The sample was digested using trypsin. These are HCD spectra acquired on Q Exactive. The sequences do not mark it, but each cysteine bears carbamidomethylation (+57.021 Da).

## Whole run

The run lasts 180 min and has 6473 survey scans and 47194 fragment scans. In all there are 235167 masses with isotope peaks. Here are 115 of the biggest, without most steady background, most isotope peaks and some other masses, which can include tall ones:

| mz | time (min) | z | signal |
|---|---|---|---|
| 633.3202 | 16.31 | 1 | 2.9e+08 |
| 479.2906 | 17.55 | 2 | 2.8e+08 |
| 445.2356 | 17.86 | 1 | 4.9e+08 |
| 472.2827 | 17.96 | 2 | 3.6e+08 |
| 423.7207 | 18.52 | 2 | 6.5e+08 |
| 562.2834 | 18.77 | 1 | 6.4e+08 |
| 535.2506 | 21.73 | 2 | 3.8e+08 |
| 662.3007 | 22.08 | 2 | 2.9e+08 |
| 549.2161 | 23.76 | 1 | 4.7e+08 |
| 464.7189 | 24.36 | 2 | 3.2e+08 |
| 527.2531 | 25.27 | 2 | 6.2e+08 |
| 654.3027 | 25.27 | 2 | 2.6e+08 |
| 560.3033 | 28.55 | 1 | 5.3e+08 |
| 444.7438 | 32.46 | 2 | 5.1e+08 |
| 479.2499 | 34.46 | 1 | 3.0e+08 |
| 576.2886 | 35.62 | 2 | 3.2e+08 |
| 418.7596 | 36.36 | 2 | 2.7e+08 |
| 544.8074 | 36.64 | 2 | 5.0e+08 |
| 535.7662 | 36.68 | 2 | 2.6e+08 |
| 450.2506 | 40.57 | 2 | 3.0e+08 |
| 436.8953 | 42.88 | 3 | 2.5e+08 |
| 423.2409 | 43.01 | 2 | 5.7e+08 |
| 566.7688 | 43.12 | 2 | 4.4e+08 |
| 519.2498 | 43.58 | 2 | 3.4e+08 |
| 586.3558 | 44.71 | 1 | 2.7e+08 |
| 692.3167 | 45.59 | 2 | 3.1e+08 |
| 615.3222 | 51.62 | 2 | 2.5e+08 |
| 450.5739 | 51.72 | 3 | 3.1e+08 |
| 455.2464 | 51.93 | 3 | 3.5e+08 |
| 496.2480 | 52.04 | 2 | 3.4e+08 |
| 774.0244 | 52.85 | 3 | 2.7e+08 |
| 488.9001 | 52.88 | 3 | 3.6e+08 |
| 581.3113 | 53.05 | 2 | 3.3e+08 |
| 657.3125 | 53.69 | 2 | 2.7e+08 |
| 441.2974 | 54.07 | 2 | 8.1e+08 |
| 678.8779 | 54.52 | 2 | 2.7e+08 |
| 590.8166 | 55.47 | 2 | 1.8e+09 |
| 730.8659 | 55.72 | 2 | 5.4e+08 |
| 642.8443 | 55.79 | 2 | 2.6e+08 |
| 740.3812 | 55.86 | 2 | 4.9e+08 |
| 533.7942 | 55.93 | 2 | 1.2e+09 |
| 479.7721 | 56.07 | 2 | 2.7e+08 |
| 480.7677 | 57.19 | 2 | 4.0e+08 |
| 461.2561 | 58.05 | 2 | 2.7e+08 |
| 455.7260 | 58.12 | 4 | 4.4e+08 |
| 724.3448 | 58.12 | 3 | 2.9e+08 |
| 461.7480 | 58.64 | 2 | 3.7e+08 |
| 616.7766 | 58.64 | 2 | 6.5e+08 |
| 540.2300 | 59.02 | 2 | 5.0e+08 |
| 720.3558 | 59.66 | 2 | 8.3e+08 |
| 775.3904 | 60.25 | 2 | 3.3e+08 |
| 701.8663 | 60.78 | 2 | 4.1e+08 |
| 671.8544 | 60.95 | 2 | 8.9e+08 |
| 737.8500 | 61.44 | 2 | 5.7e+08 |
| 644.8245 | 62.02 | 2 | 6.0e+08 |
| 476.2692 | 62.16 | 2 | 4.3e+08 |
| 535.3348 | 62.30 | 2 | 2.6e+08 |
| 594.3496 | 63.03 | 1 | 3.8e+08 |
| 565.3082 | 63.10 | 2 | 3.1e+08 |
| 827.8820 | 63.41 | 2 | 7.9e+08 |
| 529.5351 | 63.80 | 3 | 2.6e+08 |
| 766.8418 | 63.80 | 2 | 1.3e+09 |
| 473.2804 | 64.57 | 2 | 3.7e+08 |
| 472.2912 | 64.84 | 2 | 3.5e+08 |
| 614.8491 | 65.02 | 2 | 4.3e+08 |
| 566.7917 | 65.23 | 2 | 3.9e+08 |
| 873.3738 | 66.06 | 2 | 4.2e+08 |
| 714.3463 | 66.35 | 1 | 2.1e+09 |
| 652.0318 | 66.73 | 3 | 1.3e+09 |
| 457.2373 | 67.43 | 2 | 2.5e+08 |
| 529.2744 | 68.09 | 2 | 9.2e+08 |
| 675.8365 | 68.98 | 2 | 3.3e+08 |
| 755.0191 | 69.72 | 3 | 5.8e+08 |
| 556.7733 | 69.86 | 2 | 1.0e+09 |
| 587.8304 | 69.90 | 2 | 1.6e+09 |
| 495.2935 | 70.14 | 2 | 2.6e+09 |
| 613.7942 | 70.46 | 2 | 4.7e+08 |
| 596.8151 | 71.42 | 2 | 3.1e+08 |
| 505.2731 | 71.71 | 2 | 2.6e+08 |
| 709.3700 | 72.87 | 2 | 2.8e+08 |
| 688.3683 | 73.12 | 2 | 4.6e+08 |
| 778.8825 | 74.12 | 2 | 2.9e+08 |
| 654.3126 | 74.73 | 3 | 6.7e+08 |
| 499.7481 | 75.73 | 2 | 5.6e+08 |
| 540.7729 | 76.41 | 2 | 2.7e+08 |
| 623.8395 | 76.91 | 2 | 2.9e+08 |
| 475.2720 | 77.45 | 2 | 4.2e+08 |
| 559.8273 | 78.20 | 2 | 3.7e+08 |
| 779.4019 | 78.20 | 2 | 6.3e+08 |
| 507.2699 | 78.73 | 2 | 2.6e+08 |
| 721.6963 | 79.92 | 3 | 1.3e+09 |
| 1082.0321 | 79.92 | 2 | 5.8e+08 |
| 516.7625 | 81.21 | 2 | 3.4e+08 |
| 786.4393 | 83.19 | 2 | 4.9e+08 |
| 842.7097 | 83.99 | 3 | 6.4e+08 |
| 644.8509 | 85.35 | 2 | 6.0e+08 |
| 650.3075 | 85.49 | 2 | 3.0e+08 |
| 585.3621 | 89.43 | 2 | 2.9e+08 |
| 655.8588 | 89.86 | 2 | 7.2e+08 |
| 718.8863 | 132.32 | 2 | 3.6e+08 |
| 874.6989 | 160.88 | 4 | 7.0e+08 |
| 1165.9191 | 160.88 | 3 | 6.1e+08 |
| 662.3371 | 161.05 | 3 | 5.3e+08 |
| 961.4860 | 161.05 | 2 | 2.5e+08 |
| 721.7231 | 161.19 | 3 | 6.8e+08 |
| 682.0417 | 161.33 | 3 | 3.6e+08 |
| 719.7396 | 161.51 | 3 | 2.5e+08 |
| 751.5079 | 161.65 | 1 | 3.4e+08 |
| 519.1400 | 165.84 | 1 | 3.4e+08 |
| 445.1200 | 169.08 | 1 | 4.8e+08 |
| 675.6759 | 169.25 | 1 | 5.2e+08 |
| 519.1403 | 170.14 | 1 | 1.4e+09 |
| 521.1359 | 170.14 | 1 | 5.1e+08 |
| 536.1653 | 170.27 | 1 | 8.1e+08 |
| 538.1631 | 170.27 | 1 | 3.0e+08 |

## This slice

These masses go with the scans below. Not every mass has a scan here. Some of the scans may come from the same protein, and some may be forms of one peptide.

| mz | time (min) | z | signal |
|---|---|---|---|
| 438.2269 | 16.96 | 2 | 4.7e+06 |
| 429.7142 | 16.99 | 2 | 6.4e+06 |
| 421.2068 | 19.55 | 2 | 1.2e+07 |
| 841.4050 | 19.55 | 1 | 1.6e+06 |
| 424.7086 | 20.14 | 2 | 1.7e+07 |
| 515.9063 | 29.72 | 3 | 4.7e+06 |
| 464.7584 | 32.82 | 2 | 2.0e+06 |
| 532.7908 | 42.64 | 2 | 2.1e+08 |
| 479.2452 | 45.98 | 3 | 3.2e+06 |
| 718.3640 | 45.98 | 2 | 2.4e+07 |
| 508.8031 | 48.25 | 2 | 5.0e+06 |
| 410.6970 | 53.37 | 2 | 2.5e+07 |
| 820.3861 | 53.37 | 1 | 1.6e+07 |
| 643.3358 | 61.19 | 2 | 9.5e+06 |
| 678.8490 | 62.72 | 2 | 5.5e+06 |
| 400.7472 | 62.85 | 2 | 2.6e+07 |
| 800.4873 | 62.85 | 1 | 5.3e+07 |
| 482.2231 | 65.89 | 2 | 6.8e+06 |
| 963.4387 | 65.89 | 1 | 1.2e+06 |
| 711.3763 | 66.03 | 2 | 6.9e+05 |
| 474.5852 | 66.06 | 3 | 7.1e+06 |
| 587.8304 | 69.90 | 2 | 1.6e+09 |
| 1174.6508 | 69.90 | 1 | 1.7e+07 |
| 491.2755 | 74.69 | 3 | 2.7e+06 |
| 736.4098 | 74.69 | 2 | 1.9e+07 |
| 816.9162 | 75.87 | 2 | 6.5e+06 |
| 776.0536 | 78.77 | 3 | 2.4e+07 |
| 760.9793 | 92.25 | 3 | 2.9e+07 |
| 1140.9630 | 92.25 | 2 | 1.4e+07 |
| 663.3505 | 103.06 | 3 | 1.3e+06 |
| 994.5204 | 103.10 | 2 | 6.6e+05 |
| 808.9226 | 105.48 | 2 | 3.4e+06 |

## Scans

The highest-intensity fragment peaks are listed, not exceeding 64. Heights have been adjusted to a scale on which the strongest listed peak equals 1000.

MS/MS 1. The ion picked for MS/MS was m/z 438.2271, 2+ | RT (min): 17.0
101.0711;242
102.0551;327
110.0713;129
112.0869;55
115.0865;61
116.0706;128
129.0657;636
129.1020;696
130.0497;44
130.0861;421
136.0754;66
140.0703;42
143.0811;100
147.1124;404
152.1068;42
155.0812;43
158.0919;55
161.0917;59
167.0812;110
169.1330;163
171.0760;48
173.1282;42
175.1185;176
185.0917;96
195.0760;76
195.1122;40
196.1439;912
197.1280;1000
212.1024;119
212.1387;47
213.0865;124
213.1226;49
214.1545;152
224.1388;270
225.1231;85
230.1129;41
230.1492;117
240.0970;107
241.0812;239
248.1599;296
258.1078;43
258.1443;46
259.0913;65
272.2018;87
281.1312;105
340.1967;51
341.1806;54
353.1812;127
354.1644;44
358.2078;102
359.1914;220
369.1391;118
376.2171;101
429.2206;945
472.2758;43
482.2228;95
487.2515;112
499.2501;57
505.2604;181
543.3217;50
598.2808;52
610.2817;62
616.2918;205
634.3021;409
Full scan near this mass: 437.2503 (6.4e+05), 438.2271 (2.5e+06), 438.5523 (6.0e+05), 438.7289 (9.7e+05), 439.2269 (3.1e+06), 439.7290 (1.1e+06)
Suggested sequence: QIEEQTK
Est. probability: 95%
Labelled peaks:
147.1124 y1
248.1599 y2
376.2171 y3
505.2604 y4
634.3021 y5
129.1020 y1-H2O
130.0861 y1-NH3
230.1492 y2-H2O
358.2078 y3-H2O
359.1914 y3-NH3
487.2515 y4-H2O
616.2918 y5-H2O
224.1388 b2-H2O
225.1231 b2-NH3
353.1812 b3-H2O
354.1644 b3-NH3
482.2228 b4-H2O
610.2817 b5-H2O
101.0711 a1
214.1545 a2
429.2206 prec-H2O(2+)
212.1024 internal-QT-H2O
230.1129 internal-QT
240.0970 internal-EQ-H2O
241.0812 internal-EE-H2O
258.1078 internal-EQ
259.0913 internal-EE
102.0551 immonium E

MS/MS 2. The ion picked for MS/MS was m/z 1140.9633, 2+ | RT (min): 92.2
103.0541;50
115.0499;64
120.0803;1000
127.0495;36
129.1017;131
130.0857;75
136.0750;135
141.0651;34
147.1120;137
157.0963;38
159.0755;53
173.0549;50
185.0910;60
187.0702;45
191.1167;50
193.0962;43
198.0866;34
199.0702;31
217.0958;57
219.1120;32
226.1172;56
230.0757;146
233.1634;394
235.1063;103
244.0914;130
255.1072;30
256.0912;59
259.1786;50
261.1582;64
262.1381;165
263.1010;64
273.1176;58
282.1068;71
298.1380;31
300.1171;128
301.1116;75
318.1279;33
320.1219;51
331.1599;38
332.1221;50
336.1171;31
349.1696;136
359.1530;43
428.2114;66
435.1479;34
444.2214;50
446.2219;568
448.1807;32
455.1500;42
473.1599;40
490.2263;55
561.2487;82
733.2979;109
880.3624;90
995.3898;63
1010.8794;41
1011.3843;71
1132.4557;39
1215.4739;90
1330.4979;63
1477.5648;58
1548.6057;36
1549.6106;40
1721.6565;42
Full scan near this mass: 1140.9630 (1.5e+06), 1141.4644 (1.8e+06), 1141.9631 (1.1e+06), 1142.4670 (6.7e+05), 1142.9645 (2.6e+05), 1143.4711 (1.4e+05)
Suggested sequence: FIGGDAGDAFDGYDFGDDPSDK
Est. probability: 99%
Labelled peaks:
147.1120 y1
262.1381 y2
349.1696 y3
446.2219 y4
561.2487 y5
733.2979 y7
880.3624 y8
995.3898 y9
1215.4739 y11
1330.4979 y12
1477.5648 y13
1010.8794 y20(2+)
261.1582 b2
490.2263 b5
1548.6057 b15
129.1017 y1-H2O
130.0857 y1-NH3
331.1599 y3-H2O
428.2114 y4-H2O
233.1634 a2
115.0499 internal-GG
157.0963 internal-PS-CO
159.0755 internal-DA-CO
173.0549 internal-GD
185.0910 internal-PS
187.0702 internal-DA
191.1167 internal-AF-CO
219.1120 internal-AF
230.0757 internal-GGD
235.1063 internal-FD-CO
244.0914 internal-GDA
263.1010 internal-FD
282.1068 internal-DPS-H2O
300.1171 internal-DPS
301.1116 internal-GGDA
320.1219 internal-FDG
336.1171 internal-DGY
435.1479 internal-DFGD
120.0803 immonium F
136.0750 immonium Y
1011.3843 y20(2+) 13C
1549.6106 b15 13C

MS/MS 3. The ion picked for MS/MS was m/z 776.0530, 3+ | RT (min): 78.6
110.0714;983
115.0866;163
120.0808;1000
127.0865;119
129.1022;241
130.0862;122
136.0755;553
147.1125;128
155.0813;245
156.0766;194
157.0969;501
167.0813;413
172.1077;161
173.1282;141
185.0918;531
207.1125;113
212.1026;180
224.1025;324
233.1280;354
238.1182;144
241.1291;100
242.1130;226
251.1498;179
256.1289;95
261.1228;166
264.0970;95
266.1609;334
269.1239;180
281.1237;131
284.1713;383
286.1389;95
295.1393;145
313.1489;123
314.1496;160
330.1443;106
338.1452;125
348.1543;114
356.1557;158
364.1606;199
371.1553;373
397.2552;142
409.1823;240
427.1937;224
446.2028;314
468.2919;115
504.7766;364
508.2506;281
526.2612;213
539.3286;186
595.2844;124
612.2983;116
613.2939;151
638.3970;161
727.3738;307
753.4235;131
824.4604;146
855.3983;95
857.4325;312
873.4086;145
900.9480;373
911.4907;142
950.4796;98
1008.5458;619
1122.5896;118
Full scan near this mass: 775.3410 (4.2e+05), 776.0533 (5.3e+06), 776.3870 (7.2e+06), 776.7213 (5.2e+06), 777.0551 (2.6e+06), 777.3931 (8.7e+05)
Suggested sequence: GGPGSAVSPYPSFNVSS[-18.0106]DVAALHK
Est. probability: 40%
Alternative assignments: GGPGSAVSPYPSFNVS[-18.0106]SDVAALHK - 40%
Labelled peaks (first sequence):
147.1125 y1
284.1713 y2
397.2552 y3
468.2919 y4
539.3286 y5
638.3970 y6
753.4235 y7
1008.5458 y10
504.7766 y10(2+)
1122.5896 y11
727.3738 y14(2+)
857.4325 y16(2+)
900.9480 y17(2+)
950.4796 y18(2+)
212.1026 b3
269.1239 b4
356.1557 b5
427.1937 b6
526.2612 b7
613.2939 b8
873.4086 b10
129.1022 y1-H2O
130.0862 y1-NH3
266.1609 y2-H2O
338.1452 b5-H2O
409.1823 b6-H2O
508.2506 b7-H2O
595.2844 b8-H2O
855.3983 b10-H2O
241.1291 a4
127.0865 internal-GP-CO
155.0813 internal-GP
157.0969 internal-SP-CO
167.0813 internal-SP-H2O
185.0918 internal-SP
224.1025 internal-PGS-H2O
233.1280 internal-PY-CO
238.1182 internal-VSS[-18.0106]-H2O
242.1130 internal-PGS
251.1498 internal-LH
256.1289 internal-VSS[-18.0106]
261.1228 internal-PY
286.1389 internal-DVA
313.1489 internal-PGSA
330.1443 internal-SPY-H2O
348.1543 internal-SPY
371.1553 internal-VSS[-18.0106]D
446.2028 internal-PSFN
110.0714 immonium H
120.0808 immonium F
136.0755 immonium Y

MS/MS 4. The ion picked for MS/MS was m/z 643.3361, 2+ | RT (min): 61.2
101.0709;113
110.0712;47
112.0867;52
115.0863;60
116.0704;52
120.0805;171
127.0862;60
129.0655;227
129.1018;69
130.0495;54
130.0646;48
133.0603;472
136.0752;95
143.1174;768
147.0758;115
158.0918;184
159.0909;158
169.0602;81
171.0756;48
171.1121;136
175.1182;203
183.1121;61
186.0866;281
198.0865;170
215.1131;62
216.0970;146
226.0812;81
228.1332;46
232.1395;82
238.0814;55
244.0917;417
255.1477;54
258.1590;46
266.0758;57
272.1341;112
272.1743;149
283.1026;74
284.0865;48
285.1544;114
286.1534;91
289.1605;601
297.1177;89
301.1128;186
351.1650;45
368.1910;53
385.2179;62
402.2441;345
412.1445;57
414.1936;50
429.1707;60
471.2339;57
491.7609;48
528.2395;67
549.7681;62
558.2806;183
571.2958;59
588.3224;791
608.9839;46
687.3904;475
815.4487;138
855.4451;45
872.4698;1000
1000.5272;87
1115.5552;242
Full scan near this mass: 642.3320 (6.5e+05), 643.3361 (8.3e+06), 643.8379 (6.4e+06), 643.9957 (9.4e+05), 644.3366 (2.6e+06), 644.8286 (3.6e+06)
Suggested sequence: GIN[+0.9840]QGQVWIGGR
Est. probability: 95%
Labelled peaks:
175.1182 y1
232.1395 y2
289.1605 y3
402.2441 y4
588.3224 y5
687.3904 y6
815.4487 y7
872.4698 y8
1000.5272 y9
1115.5552 y10
558.2806 y10(2+)
171.1121 b2
414.1936 b4
158.0918 y1-NH3
215.1131 y2-NH3
272.1341 y3-NH3
385.2179 y4-NH3
571.2958 y5-NH3
855.4451 y8-NH3
549.7681 y10-NH3(2+)
143.1174 a2
186.0866 internal-QG
216.0970 internal-N[+0.9840]Q-CO
228.1332 internal-QV
244.0917 internal-N[+0.9840]Q
258.1590 internal-VW-CO
285.1544 internal-GQV
286.1534 internal-VW
301.1128 internal-N[+0.9840]QG
429.1707 internal-N[+0.9840]QGQ
471.2339 internal-GQVW
101.0709 immonium Q
112.0867 immonium R-NH3
159.0909 immonium W

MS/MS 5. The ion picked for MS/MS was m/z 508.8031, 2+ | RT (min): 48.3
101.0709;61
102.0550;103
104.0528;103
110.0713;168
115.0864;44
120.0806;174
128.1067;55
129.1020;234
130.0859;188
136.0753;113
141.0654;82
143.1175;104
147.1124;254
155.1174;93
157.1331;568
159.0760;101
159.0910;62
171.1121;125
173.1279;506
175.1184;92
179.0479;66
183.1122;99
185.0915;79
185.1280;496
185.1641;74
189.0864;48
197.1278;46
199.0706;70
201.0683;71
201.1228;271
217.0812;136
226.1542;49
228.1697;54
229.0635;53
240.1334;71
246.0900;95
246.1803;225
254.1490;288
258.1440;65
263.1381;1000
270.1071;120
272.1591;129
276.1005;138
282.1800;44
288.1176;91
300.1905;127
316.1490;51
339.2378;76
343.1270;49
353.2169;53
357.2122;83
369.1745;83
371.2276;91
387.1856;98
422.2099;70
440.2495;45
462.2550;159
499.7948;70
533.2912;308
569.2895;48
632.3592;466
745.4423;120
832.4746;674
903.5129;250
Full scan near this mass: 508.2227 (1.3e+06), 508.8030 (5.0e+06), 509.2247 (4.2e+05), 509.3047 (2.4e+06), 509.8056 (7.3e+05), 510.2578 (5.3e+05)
Suggested sequence: LSALEKDIK
Est. probability: 75%
Labelled peaks:
147.1124 y1
632.3592 y5
745.4423 y6
903.5129 y8
201.1228 b2
272.1591 b3
129.1020 y1-H2O
130.0859 y1-NH3
357.2122 y3-H2O
183.1122 b2-H2O
254.1490 b3-H2O
173.1279 a2
499.7948 prec-H2O(2+)
353.2169 internal-LEK-H2O
371.2276 internal-LEK
102.0550 immonium E

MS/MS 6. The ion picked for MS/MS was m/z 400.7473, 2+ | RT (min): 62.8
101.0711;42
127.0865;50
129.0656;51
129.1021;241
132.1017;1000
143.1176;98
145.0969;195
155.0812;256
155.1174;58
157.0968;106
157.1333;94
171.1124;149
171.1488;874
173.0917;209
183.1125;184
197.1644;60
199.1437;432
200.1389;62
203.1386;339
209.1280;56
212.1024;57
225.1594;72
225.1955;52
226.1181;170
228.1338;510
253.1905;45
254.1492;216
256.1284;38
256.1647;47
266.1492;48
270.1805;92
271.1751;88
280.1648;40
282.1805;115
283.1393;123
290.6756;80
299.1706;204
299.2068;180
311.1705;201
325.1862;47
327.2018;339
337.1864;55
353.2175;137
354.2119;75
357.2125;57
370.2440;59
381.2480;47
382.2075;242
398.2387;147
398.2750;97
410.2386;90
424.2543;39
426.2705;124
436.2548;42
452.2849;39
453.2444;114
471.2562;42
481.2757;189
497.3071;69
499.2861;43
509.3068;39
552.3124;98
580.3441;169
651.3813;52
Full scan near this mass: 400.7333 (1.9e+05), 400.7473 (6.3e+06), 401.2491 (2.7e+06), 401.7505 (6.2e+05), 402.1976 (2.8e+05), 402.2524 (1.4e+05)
Suggested sequence: VVAGVATAL
Est. probability: 99%
Labelled peaks:
132.1017 y1
203.1386 y2
199.1437 b2
270.1805 b3
327.2018 b4
426.2705 b5
497.3071 b6
357.2125 y4-H2O
580.3441 b7-H2O
651.3813 b8-H2O
171.1488 a2
299.2068 a4
398.2750 a5
228.1338 internal-VAG
299.1706 internal-AGVA

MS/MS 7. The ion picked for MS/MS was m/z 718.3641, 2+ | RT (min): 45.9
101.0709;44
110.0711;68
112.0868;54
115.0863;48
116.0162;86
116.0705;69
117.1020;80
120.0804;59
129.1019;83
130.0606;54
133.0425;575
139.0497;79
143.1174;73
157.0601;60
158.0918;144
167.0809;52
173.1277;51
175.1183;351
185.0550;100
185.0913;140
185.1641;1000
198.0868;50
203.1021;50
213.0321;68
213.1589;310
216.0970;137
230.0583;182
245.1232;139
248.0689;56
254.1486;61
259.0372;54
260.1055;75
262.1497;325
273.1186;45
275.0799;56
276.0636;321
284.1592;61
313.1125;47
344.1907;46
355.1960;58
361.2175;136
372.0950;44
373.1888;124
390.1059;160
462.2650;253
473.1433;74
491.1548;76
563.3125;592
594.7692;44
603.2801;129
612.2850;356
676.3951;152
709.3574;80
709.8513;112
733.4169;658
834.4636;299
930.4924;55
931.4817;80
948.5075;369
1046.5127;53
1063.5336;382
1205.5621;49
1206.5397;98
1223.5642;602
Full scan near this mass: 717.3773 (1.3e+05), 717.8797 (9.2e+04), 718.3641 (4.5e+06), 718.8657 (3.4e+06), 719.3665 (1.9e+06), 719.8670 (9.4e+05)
Suggested sequence: IVCDNTGITTVSR
Est. probability: 99%
Labelled peaks:
175.1183 y1
262.1497 y2
361.2175 y3
462.2650 y4
563.3125 y5
676.3951 y6
733.4169 y7
834.4636 y8
948.5075 y9
1063.5336 y10
1223.5642 y11
612.2850 y11(2+)
213.1589 b2
373.1888 b3
158.0918 y1-NH3
245.1232 y2-NH3
344.1907 y3-NH3
930.4924 y9-H2O
931.4817 y9-NH3
1046.5127 y10-NH3
1205.5621 y11-H2O
1206.5397 y11-NH3
603.2801 y11-H2O(2+)
185.1641 a2
709.3574 prec-H2O(2+)
709.8513 prec-NH3(2+)
185.0913 internal-TT-H2O
198.0868 internal-NT-H2O
203.1021 internal-TT
216.0970 internal-NT
248.0689 internal-CD-CO
260.1055 internal-VC
273.1186 internal-NTG
276.0636 internal-CD
390.1059 internal-CDN
491.1548 internal-CDNT
112.0868 immonium R-NH3
133.0425 immonium C(cam)

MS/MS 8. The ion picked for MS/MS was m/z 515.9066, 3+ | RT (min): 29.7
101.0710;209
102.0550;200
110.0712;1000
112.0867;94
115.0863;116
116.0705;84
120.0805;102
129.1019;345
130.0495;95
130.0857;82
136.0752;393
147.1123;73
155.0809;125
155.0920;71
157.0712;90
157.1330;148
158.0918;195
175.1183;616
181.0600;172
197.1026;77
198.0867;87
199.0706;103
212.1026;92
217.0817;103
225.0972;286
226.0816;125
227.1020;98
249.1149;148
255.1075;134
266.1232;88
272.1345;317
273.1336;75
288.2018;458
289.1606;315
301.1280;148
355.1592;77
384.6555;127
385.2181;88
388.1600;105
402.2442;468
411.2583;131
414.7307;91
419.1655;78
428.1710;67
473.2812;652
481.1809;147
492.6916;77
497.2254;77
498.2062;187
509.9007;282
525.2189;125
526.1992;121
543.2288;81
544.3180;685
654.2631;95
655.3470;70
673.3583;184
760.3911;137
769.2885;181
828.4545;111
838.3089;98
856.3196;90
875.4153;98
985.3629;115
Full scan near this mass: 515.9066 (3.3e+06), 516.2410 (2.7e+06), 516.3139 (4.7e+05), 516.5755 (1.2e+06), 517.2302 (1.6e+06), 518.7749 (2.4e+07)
Suggested sequence: no peptide assigned

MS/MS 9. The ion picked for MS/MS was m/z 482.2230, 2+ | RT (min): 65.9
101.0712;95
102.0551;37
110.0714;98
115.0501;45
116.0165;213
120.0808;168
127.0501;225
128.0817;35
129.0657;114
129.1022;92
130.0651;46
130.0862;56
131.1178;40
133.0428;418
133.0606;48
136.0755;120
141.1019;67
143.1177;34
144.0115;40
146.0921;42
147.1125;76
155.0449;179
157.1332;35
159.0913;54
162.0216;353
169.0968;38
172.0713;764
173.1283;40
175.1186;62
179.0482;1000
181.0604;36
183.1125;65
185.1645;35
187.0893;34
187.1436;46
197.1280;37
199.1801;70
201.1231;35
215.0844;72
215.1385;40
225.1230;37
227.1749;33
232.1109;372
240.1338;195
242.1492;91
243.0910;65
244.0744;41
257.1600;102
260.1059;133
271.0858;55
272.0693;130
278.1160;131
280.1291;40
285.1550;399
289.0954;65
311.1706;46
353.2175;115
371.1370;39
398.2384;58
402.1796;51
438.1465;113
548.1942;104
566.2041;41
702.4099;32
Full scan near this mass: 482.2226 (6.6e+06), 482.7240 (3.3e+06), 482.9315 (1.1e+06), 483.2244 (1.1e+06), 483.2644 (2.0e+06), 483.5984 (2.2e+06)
Suggested sequence: GNLLQCVC
Est. probability: 99%
Labelled peaks:
179.0482 y1
278.1160 y2
438.1465 y3
566.2041 y4
172.0713 b2
285.1550 b3
398.2384 b4
260.1059 y2-H2O
548.1942 y4-H2O
155.0449 b2-NH3
257.1600 a3
402.1796 internal-LQC
101.0712 immonium Q
133.0428 immonium C(cam)

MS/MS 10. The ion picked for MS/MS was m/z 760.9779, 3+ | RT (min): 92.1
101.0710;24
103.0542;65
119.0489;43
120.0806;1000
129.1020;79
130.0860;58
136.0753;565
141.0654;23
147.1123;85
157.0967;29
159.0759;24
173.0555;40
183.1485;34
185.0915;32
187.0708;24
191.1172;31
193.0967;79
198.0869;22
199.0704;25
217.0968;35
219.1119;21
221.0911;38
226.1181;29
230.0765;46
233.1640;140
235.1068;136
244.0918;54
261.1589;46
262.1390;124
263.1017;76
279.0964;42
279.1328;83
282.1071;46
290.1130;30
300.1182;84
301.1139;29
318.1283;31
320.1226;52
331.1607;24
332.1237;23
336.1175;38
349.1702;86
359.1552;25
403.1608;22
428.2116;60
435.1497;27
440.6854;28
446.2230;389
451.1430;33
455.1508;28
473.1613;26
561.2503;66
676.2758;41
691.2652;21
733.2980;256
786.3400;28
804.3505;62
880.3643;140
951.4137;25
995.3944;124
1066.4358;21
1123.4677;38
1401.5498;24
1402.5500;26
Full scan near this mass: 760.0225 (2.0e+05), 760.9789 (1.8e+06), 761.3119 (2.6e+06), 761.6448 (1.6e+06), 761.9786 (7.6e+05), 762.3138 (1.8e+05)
Same neutral mass as scan 2, at another charge and at about the same time. Recurring here: scan 2's y1, y2, y3, y4, y5, y7, y8 and y9.
Suggested sequence: FIGGDAGDAFDGYDFGDDPSDK
Est. probability: 99%
Labelled peaks:
147.1123 y1
262.1390 y2
349.1702 y3
446.2230 y4
561.2503 y5
676.2758 y6
733.2980 y7
880.3643 y8
440.6854 y8(2+)
995.3944 y9
261.1589 b2
804.3505 b9
951.4137 b10
1066.4358 b11
1123.4677 b12
1401.5498 b14
129.1020 y1-H2O
130.0860 y1-NH3
331.1607 y3-H2O
428.2116 y4-H2O
786.3400 b9-H2O
233.1640 a2
157.0967 internal-PS-CO
159.0759 internal-DA-CO
173.0555 internal-GD
185.0915 internal-PS
187.0708 internal-DA
191.1172 internal-AF-CO
193.0967 internal-GY-CO
219.1119 internal-AF
221.0911 internal-GY
230.0765 internal-GGD
235.1068 internal-FD-CO
244.0918 internal-GDA
263.1017 internal-FD
279.0964 internal-YD
282.1071 internal-DPS-H2O
300.1182 internal-DPS
301.1139 internal-GGDA
320.1226 internal-FDG
336.1175 internal-DGY
435.1497 internal-DFGD
451.1430 internal-DGYD
120.0806 immonium F
136.0753 immonium Y
1402.5500 b14 13C

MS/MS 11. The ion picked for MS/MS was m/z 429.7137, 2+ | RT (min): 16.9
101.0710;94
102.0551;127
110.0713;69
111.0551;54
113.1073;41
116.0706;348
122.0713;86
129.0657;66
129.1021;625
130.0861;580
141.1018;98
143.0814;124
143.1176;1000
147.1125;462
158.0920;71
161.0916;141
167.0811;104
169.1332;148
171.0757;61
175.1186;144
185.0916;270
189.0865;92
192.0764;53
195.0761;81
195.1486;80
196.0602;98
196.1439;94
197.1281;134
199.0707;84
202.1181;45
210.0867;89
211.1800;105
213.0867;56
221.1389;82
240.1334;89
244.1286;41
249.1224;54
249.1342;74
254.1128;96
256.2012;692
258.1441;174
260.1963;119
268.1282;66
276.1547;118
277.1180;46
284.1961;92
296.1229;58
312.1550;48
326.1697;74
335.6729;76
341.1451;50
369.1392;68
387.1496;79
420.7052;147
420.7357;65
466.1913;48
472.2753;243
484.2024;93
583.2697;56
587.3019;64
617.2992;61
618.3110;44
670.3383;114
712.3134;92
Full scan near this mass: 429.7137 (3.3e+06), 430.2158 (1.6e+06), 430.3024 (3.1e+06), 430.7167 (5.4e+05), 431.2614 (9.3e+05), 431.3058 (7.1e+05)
Suggested sequence: GDVDPDLK
Est. probability: 95%
Labelled peaks:
147.1125 y1
260.1963 y2
472.2753 y4
587.3019 y5
387.1496 b4
484.2024 b5
712.3134 b7
129.1021 y1-H2O
130.0861 y1-NH3
254.1128 b3-H2O
369.1392 b4-H2O
466.1913 b5-H2O
244.1286 a3
420.7052 prec-H2O(2+)
312.1550 internal-VDP
326.1697 internal-PDL

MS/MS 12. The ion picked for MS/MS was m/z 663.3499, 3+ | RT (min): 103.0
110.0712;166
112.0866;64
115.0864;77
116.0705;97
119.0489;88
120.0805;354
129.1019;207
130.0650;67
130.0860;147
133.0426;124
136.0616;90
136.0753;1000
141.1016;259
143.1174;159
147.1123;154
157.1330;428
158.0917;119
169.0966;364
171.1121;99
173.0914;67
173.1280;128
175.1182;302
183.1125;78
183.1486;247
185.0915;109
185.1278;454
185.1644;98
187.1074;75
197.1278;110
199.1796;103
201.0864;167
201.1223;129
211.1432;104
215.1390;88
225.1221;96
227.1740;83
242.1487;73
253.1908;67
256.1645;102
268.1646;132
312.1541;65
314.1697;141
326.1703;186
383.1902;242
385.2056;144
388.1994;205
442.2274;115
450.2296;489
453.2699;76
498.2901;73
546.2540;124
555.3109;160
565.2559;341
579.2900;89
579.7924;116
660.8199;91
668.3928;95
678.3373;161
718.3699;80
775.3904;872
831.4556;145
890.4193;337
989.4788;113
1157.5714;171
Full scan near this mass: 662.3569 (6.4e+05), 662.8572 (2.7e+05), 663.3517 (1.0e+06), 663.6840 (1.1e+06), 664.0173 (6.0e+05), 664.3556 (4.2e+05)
Suggested sequence: AIAELGIYPAVDPLDSTSR
Est. probability: 99%
Labelled peaks:
175.1182 y1
450.2296 y4
565.2559 y5
678.3373 y6
775.3904 y7
388.1994 y7(2+)
890.4193 y8
989.4788 y9
1157.5714 y11
579.2900 y11(2+)
660.8199 y12(2+)
185.1278 b2
256.1645 b3
385.2056 b4
498.2901 b5
555.3109 b6
668.3928 b7
831.4556 b8
158.0917 y1-NH3
157.1330 a2
141.1016 internal-PA-CO
143.1174 internal-LG-CO
169.0966 internal-PA
171.1121 internal-LG
173.0914 internal-AE-CO
183.1486 internal-PL-CO
201.0864 internal-AE
211.1432 internal-PL
268.1646 internal-PAV
312.1541 internal-VDP
314.1697 internal-IAE
326.1703 internal-DPL
383.1902 internal-PAVD
112.0866 immonium R-NH3
136.0753 immonium Y
579.7924 y11(2+) 13C

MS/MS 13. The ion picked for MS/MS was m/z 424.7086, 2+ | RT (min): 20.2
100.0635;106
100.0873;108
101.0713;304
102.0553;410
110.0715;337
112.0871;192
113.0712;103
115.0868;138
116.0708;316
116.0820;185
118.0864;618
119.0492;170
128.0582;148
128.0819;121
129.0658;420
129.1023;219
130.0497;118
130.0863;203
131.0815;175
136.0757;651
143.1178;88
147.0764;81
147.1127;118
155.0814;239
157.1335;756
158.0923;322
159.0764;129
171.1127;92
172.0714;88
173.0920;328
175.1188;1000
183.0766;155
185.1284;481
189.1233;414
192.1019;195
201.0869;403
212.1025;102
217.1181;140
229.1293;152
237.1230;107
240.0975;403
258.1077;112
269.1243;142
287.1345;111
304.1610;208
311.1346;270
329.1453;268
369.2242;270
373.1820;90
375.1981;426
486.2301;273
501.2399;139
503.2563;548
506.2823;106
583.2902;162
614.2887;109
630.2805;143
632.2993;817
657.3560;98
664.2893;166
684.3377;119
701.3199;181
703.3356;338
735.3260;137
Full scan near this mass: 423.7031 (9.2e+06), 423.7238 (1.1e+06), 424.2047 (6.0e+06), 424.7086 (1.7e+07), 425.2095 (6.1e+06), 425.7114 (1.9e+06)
Suggested sequence: LAETSGDR
Est. probability: 45%
Labelled peaks:
175.1188 y1
664.2893 y6
735.3260 y7
185.1284 b2
158.0923 y1-NH3
157.1335 a2
102.0553 immonium E
112.0871 immonium R-NH3

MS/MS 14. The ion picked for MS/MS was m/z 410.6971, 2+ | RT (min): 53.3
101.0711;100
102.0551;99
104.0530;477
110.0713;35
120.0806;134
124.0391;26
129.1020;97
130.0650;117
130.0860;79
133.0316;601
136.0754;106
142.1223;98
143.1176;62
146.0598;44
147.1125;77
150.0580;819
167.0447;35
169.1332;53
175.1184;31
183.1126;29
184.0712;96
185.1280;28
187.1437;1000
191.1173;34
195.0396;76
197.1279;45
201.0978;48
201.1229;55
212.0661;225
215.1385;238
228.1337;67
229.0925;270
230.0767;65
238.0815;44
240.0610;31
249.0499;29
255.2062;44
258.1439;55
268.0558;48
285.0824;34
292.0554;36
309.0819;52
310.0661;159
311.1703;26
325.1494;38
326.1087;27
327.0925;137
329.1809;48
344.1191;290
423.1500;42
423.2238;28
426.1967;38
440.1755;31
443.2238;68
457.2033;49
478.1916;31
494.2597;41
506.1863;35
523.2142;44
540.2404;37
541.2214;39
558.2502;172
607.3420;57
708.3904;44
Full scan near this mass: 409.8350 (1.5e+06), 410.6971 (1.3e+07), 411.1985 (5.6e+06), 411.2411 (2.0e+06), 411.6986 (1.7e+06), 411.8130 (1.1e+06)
Suggested sequence: TLNNDIM
Est. probability: 95%
Labelled peaks:
150.0580 y1
215.1385 b2
329.1809 b3
443.2238 b4
558.2502 b5
197.1279 b2-H2O
311.1703 b3-H2O
426.1967 b4-NH3
540.2404 b5-H2O
541.2214 b5-NH3
187.1437 a2
201.0978 internal-NN-CO
228.1337 internal-LN
229.0925 internal-NN
230.0767 internal-ND
344.1191 internal-NND
457.2033 internal-LNND
104.0530 immonium M

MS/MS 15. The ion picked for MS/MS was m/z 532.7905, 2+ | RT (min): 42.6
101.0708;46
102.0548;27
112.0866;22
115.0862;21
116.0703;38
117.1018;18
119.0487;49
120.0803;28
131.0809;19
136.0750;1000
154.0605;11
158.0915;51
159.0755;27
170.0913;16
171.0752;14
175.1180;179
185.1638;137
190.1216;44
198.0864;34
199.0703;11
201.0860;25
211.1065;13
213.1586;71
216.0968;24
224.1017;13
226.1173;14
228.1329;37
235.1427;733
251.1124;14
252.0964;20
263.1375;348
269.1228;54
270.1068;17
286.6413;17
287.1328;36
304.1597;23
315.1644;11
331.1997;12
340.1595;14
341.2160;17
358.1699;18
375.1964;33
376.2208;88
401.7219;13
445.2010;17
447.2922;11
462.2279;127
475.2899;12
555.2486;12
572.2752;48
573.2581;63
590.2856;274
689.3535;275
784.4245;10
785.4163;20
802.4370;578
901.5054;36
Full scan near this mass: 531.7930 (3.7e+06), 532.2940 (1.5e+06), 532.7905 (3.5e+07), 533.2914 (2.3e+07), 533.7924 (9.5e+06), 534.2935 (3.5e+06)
Suggested sequence: unassigned

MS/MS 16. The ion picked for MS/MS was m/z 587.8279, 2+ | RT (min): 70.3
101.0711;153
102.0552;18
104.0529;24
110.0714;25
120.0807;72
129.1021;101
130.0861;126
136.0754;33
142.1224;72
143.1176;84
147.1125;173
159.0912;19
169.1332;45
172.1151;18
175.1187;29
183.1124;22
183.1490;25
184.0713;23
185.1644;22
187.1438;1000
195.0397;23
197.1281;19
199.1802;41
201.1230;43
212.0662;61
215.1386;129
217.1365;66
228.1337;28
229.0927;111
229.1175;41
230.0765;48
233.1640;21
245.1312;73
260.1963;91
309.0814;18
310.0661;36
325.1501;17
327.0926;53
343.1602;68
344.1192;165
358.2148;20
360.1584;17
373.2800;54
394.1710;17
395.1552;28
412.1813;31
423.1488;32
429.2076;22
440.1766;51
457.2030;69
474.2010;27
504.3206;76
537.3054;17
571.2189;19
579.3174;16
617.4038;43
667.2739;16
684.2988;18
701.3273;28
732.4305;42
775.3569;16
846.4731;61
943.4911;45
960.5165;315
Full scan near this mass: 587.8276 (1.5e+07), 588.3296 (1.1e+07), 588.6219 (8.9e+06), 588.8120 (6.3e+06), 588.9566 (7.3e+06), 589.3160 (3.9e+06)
Suggested sequence: TLNNDIMLIK
Est. probability: 99%
Labelled peaks:
147.1125 y1
260.1963 y2
373.2800 y3
504.3206 y4
617.4038 y5
732.4305 y6
846.4731 y7
960.5165 y8
537.3054 y9(2+)
215.1386 b2
129.1021 y1-H2O
130.0861 y1-NH3
943.4911 y8-NH3
197.1281 b2-H2O
187.1438 a2
579.3174 prec-NH3(2+)
201.1230 internal-DI-CO
217.1365 internal-IM-CO
228.1337 internal-LN
229.0927 internal-NN
229.1175 internal-DI
230.0765 internal-ND
245.1312 internal-IM
343.1602 internal-NDI
344.1192 internal-NND
358.2148 internal-IML
360.1584 internal-DIM
457.2030 internal-LNND
474.2010 internal-NDIM
104.0529 immonium M

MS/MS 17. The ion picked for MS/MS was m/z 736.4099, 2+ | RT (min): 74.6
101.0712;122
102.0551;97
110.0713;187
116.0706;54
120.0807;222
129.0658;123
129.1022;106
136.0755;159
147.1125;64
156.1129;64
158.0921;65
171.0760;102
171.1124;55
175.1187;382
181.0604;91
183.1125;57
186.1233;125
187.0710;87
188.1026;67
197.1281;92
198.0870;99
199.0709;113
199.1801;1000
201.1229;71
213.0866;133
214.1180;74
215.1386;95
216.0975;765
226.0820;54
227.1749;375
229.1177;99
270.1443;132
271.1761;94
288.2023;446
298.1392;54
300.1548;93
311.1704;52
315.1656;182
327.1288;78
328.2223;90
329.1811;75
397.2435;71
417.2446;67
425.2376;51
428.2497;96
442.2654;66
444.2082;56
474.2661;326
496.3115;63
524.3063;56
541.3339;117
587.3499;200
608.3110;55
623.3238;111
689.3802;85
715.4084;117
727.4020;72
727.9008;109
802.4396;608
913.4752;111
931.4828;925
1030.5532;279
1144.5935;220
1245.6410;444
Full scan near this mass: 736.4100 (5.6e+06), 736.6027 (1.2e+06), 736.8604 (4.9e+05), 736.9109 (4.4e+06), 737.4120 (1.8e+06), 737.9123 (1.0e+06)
Suggested sequence: LITNVESQLGEIR
Est. probability: 99%
Labelled peaks:
175.1187 y1
288.2023 y2
417.2446 y3
474.2661 y4
587.3499 y5
715.4084 y6
802.4396 y7
931.4828 y8
1030.5532 y9
1144.5935 y10
1245.6410 y11
623.3238 y11(2+)
227.1749 b2
328.2223 b3
442.2654 b4
541.3339 b5
158.0921 y1-NH3
271.1761 y2-NH3
913.4752 y8-H2O
425.2376 b4-NH3
524.3063 b5-NH3
199.1801 a2
727.4020 prec-H2O(2+)
727.9008 prec-NH3(2+)
171.1124 internal-LG
186.1233 internal-NV-CO
187.0710 internal-GE
188.1026 internal-TN-CO
197.1281 internal-IT-H2O
198.0870 internal-TN-H2O
201.1229 internal-VE-CO
214.1180 internal-NV
215.1386 internal-IT
216.0975 internal-TN
229.1177 internal-VE
300.1548 internal-LGE
311.1704 internal-ITN-H2O
315.1656 internal-TNV
329.1811 internal-ITN
428.2497 internal-ITNV
444.2082 internal-TNVE
101.0712 immonium Q
102.0551 immonium E

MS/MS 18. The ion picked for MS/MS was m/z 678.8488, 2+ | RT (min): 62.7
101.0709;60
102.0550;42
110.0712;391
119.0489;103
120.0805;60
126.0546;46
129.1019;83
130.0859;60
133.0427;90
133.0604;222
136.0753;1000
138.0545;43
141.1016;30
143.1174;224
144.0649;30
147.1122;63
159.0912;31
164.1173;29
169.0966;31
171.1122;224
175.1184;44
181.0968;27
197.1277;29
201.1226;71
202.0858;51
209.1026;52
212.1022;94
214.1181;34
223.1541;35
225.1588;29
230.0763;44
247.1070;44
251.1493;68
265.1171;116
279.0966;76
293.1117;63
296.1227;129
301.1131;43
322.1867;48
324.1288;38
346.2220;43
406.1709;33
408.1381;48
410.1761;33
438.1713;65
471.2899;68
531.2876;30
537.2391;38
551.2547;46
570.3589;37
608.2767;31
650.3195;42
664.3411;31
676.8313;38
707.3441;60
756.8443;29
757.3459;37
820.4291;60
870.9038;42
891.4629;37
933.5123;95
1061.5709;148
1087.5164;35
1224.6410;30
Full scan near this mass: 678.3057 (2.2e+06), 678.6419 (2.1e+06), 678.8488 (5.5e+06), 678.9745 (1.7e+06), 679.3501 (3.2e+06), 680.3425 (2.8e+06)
Suggested sequence: VAVNDAHLLQYN
Est. probability: 99%
Labelled peaks:
133.0604 y1
296.1227 y2
1087.5164 y9
171.1122 b2
707.3441 b7
820.4291 b8
933.5123 b9
1061.5709 b10
531.2876 b10(2+)
1224.6410 b11
279.0966 y2-NH3
406.1709 y3-H2O
143.1174 a2
209.1026 internal-AH
214.1181 internal-VN
223.1541 internal-HL-CO
230.0763 internal-ND
251.1493 internal-HL
301.1131 internal-NDA
322.1867 internal-AHL
324.1288 internal-DAH
438.1713 internal-NDAH
101.0709 immonium Q
110.0712 immonium H
136.0753 immonium Y

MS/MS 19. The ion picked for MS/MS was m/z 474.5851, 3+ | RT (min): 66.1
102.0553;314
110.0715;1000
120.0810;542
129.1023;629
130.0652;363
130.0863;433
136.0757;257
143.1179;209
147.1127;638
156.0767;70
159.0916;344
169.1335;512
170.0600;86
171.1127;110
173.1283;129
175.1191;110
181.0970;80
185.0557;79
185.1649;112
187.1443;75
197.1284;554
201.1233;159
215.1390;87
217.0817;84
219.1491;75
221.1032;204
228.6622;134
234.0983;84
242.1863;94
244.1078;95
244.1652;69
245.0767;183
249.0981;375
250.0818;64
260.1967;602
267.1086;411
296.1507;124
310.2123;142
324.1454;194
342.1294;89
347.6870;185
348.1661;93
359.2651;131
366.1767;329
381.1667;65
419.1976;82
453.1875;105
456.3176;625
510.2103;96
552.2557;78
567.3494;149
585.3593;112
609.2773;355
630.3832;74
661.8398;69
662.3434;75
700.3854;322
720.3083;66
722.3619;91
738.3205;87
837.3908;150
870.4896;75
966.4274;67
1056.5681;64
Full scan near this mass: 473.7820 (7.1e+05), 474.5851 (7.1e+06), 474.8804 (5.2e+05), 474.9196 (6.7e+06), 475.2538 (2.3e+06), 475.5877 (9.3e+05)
Suggested sequence: VEHWGLDEPVLK
Est. probability: 99%
Labelled peaks:
147.1127 y1
260.1967 y2
359.2651 y3
456.3176 y4
228.6622 y4(2+)
585.3593 y5
700.3854 y6
870.4896 y8
1056.5681 y9
661.8398 y11(2+)
366.1767 b3
552.2557 b4
609.2773 b5
722.3619 b6
837.3908 b7
419.1976 b7(2+)
966.4274 b8
129.1023 y1-H2O
130.0863 y1-NH3
242.1863 y2-H2O
567.3494 y5-H2O
348.1661 b3-H2O
201.1233 a2
143.1179 internal-GL-CO
169.1335 internal-PV-CO
171.1127 internal-GL
197.1284 internal-PV
217.0817 internal-DE-CO
244.1078 internal-WG
245.0767 internal-DE
249.0981 internal-EH-H2O
267.1086 internal-EH
296.1507 internal-HW-CO
310.2123 internal-PVL
324.1454 internal-HW
342.1294 internal-DEP
381.1667 internal-HWG
453.1875 internal-EHW
510.2103 internal-EHWG
102.0553 immonium E
110.0715 immonium H
159.0916 immonium W
662.3434 y11(2+) 13C

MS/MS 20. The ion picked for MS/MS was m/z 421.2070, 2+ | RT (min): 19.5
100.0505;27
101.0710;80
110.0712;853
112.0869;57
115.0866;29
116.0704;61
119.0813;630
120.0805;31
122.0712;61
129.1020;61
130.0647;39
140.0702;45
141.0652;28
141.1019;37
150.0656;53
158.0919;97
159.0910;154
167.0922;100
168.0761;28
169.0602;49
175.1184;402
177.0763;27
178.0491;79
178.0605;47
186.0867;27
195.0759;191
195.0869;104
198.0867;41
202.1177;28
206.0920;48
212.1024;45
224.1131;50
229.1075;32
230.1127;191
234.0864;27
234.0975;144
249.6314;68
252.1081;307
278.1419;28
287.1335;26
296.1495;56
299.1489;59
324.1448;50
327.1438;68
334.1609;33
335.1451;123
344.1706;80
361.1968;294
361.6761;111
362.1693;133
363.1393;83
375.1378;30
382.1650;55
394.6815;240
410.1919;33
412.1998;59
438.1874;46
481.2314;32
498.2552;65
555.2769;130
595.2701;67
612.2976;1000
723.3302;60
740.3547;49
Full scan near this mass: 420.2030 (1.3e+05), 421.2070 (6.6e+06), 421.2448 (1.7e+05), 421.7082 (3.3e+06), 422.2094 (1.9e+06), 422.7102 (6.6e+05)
Suggested sequence: TQGGHWR
Est. probability: 99%
Labelled peaks:
175.1184 y1
361.1968 y2
498.2552 y3
555.2769 y4
278.1419 y4(2+)
612.2976 y5
740.3547 y6
230.1127 b2
287.1335 b3
158.0919 y1-NH3
344.1706 y2-NH3
481.2314 y3-NH3
595.2701 y5-NH3
723.3302 y6-NH3
362.1693 y6-NH3(2+)
212.1024 b2-H2O
202.1177 a2
412.1998 prec-H2O(2+)
167.0922 internal-GH-CO
186.0867 internal-QG
195.0869 internal-GH
252.1081 internal-GGH
296.1495 internal-HW-CO
324.1448 internal-HW
438.1874 internal-GGHW
101.0710 immonium Q
110.0712 immonium H
112.0869 immonium R-NH3
159.0910 immonium W

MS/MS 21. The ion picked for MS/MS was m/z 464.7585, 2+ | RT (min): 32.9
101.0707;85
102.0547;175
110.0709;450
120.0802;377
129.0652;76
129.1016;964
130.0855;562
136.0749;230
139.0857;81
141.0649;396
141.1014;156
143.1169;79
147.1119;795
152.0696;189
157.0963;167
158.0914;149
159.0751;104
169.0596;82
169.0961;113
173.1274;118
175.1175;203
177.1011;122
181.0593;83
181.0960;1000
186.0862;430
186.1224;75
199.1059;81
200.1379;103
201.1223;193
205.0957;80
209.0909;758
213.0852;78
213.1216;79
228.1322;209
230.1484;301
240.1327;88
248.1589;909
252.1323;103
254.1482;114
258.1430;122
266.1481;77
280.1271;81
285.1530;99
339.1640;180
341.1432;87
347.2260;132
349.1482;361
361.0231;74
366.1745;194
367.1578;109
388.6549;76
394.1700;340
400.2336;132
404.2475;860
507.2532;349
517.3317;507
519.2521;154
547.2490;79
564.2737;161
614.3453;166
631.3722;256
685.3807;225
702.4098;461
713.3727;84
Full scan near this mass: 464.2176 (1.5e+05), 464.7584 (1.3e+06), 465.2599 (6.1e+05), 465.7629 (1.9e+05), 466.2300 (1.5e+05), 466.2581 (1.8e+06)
Suggested sequence: EPANIGVTK
Est. probability: 99%
Labelled peaks:
147.1119 y1
248.1589 y2
347.2260 y3
404.2475 y4
517.3317 y5
631.3722 y6
702.4098 y7
400.2336 y8(2+)
129.1016 y1-H2O
130.0855 y1-NH3
230.1484 y2-H2O
614.3453 y6-NH3
685.3807 y7-NH3
209.0909 b2-H2O
280.1271 b3-H2O
394.1700 b4-H2O
507.2532 b5-H2O
564.2737 b6-H2O
102.0547 a1
199.1059 a2
141.1014 internal-PA-CO
157.0963 internal-GV
158.0914 internal-AN-CO
169.0961 internal-PA
173.1274 internal-VT-CO
186.0862 internal-AN
200.1379 internal-NI-CO
201.1223 internal-VT
228.1322 internal-NI
240.1327 internal-GVT-H2O
258.1430 internal-GVT
285.1530 internal-NIG

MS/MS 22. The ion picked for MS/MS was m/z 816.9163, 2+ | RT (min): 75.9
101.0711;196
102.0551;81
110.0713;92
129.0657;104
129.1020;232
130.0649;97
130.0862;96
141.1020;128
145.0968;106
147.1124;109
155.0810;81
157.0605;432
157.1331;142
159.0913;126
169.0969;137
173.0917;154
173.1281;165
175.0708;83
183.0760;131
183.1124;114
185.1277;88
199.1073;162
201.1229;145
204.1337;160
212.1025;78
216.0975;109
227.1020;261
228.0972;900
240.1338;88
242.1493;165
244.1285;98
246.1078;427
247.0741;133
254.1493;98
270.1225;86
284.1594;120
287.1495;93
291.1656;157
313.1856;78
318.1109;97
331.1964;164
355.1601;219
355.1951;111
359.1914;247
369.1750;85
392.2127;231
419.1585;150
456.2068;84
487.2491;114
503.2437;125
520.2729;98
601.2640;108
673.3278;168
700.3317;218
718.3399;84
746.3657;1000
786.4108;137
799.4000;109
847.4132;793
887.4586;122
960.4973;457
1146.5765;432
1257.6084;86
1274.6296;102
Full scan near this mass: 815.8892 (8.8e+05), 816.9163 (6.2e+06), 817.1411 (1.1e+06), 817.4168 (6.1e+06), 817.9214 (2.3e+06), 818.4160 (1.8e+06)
Suggested sequence: SSALQWLTPEQTSGK
Est. probability: 99%
Labelled peaks:
147.1124 y1
204.1337 y2
291.1656 y3
392.2127 y4
520.2729 y5
746.3657 y7
847.4132 y8
960.4973 y9
1146.5765 y10
1274.6296 y11
175.0708 b2
246.1078 b3
359.1914 b4
487.2491 b5
673.3278 b6
786.4108 b7
887.4586 b8
129.1020 y1-H2O
130.0862 y1-NH3
503.2437 y5-NH3
1257.6084 y11-NH3
157.0605 b2-H2O
228.0972 b3-H2O
331.1964 a4
157.1331 internal-AL-CO
185.1277 internal-AL
199.1073 internal-TP
227.1020 internal-PE
242.1493 internal-LQ
313.1856 internal-ALQ
355.1601 internal-PEQ
456.2068 internal-TPEQ
101.0711 immonium Q
102.0551 immonium E
159.0913 immonium W

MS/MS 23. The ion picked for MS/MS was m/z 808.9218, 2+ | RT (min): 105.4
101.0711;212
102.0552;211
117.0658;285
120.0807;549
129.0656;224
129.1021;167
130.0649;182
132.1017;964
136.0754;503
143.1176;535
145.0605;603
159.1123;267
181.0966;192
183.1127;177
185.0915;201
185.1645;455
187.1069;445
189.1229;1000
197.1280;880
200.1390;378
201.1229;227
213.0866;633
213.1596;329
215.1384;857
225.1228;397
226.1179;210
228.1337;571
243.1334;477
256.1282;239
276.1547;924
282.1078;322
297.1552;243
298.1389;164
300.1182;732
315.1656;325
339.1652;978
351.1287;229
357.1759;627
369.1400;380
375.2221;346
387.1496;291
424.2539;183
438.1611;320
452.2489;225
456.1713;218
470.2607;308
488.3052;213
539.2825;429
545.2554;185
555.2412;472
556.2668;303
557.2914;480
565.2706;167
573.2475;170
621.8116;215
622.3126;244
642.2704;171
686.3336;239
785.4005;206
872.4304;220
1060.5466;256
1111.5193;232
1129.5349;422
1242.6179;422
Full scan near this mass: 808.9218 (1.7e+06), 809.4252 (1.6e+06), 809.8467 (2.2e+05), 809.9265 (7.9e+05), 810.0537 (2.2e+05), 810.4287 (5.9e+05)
Suggested sequence: EINLSPDSSSVIVSGL
Est. probability: 99%
Labelled peaks:
132.1017 y1
189.1229 y2
276.1547 y3
375.2221 y4
488.3052 y5
1060.5466 y11
243.1334 b2
357.1759 b3
470.2607 b4
557.2914 b5
1129.5349 b11
1242.6179 b12
225.1228 b2-H2O
339.1652 b3-H2O
452.2489 b4-H2O
539.2825 b5-H2O
1111.5193 b11-H2O
102.0552 a1
215.1384 a2
117.0658 internal-SG-CO
145.0605 internal-SG
159.1123 internal-SV-CO
183.1127 internal-LS-H2O
185.0915 internal-SP
185.1645 internal-VI-CO
187.1069 internal-SV
200.1390 internal-IN-CO
201.1229 internal-LS
213.0866 internal-PD
213.1596 internal-VI
228.1337 internal-IN
282.1078 internal-SPD-H2O
297.1552 internal-NLS-H2O
300.1182 internal-SPD
315.1656 internal-NLS
387.1496 internal-SPDS
573.2475 internal-PDSSSV

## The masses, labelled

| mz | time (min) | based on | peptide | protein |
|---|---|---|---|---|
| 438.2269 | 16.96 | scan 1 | QIEEQTK | - |
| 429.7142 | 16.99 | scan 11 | GDVDPDLK | - |
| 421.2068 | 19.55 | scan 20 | TQGGHWR | - |
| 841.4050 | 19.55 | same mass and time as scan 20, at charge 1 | TQGGHWR | - |
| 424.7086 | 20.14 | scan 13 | LAETSGDR (only a guess) | - |
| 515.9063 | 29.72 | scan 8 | unassigned | - |
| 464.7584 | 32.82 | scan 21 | EPANIGVTK | - |
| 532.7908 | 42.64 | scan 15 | unassigned | - |
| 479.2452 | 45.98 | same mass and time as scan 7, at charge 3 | IVCDNTGITTVSR | - |
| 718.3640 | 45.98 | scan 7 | IVCDNTGITTVSR | - |
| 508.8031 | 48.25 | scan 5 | LSALEKDIK (uncertain) | - |
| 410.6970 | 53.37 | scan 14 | TLNNDIM | PRSS1 of Bos taurus, a contaminant |
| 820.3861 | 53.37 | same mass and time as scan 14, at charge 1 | TLNNDIM | PRSS1 of Bos taurus, a contaminant |
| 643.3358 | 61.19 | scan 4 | GIN[+0.9840]QGQVWIGGR | - |
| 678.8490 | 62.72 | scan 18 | VAVNDAHLLQYN | - |
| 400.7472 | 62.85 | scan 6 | VVAGVATAL | - |
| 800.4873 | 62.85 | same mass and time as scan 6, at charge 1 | VVAGVATAL | - |
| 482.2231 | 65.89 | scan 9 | GNLLQCVC | - |
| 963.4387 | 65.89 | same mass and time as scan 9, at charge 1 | GNLLQCVC | - |
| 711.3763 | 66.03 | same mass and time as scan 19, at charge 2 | VEHWGLDEPVLK | - |
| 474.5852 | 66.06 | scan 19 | VEHWGLDEPVLK | - |
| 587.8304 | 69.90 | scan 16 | TLNNDIMLIK | PRSS1 of Bos taurus, a contaminant |
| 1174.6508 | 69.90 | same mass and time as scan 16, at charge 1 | TLNNDIMLIK | PRSS1 of Bos taurus, a contaminant |
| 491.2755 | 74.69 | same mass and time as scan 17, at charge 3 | LITNVESQLGEIR | - |
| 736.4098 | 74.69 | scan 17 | LITNVESQLGEIR | - |
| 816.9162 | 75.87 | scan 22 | SSALQWLTPEQTSGK | - |
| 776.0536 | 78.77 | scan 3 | GGPGSAVSPYPSFNVSS[-18.0106]DVAALHK (site uncertain) | - |
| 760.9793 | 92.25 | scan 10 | FIGGDAGDAFDGYDFGDDPSDK | - |
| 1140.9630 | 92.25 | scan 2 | FIGGDAGDAFDGYDFGDDPSDK | - |
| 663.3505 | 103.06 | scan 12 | AIAELGIYPAVDPLDSTSR | - |
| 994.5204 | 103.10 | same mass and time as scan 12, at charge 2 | AIAELGIYPAVDPLDSTSR | - |
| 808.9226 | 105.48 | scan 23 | EINLSPDSSSVIVSGL | - |

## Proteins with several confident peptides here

- Scans 14 and 16: 2 peptides of Serine protease 1 (PRSS1, P00760, Bos taurus), a common contaminant. These scans cover residues 103-112 of its 246 residues.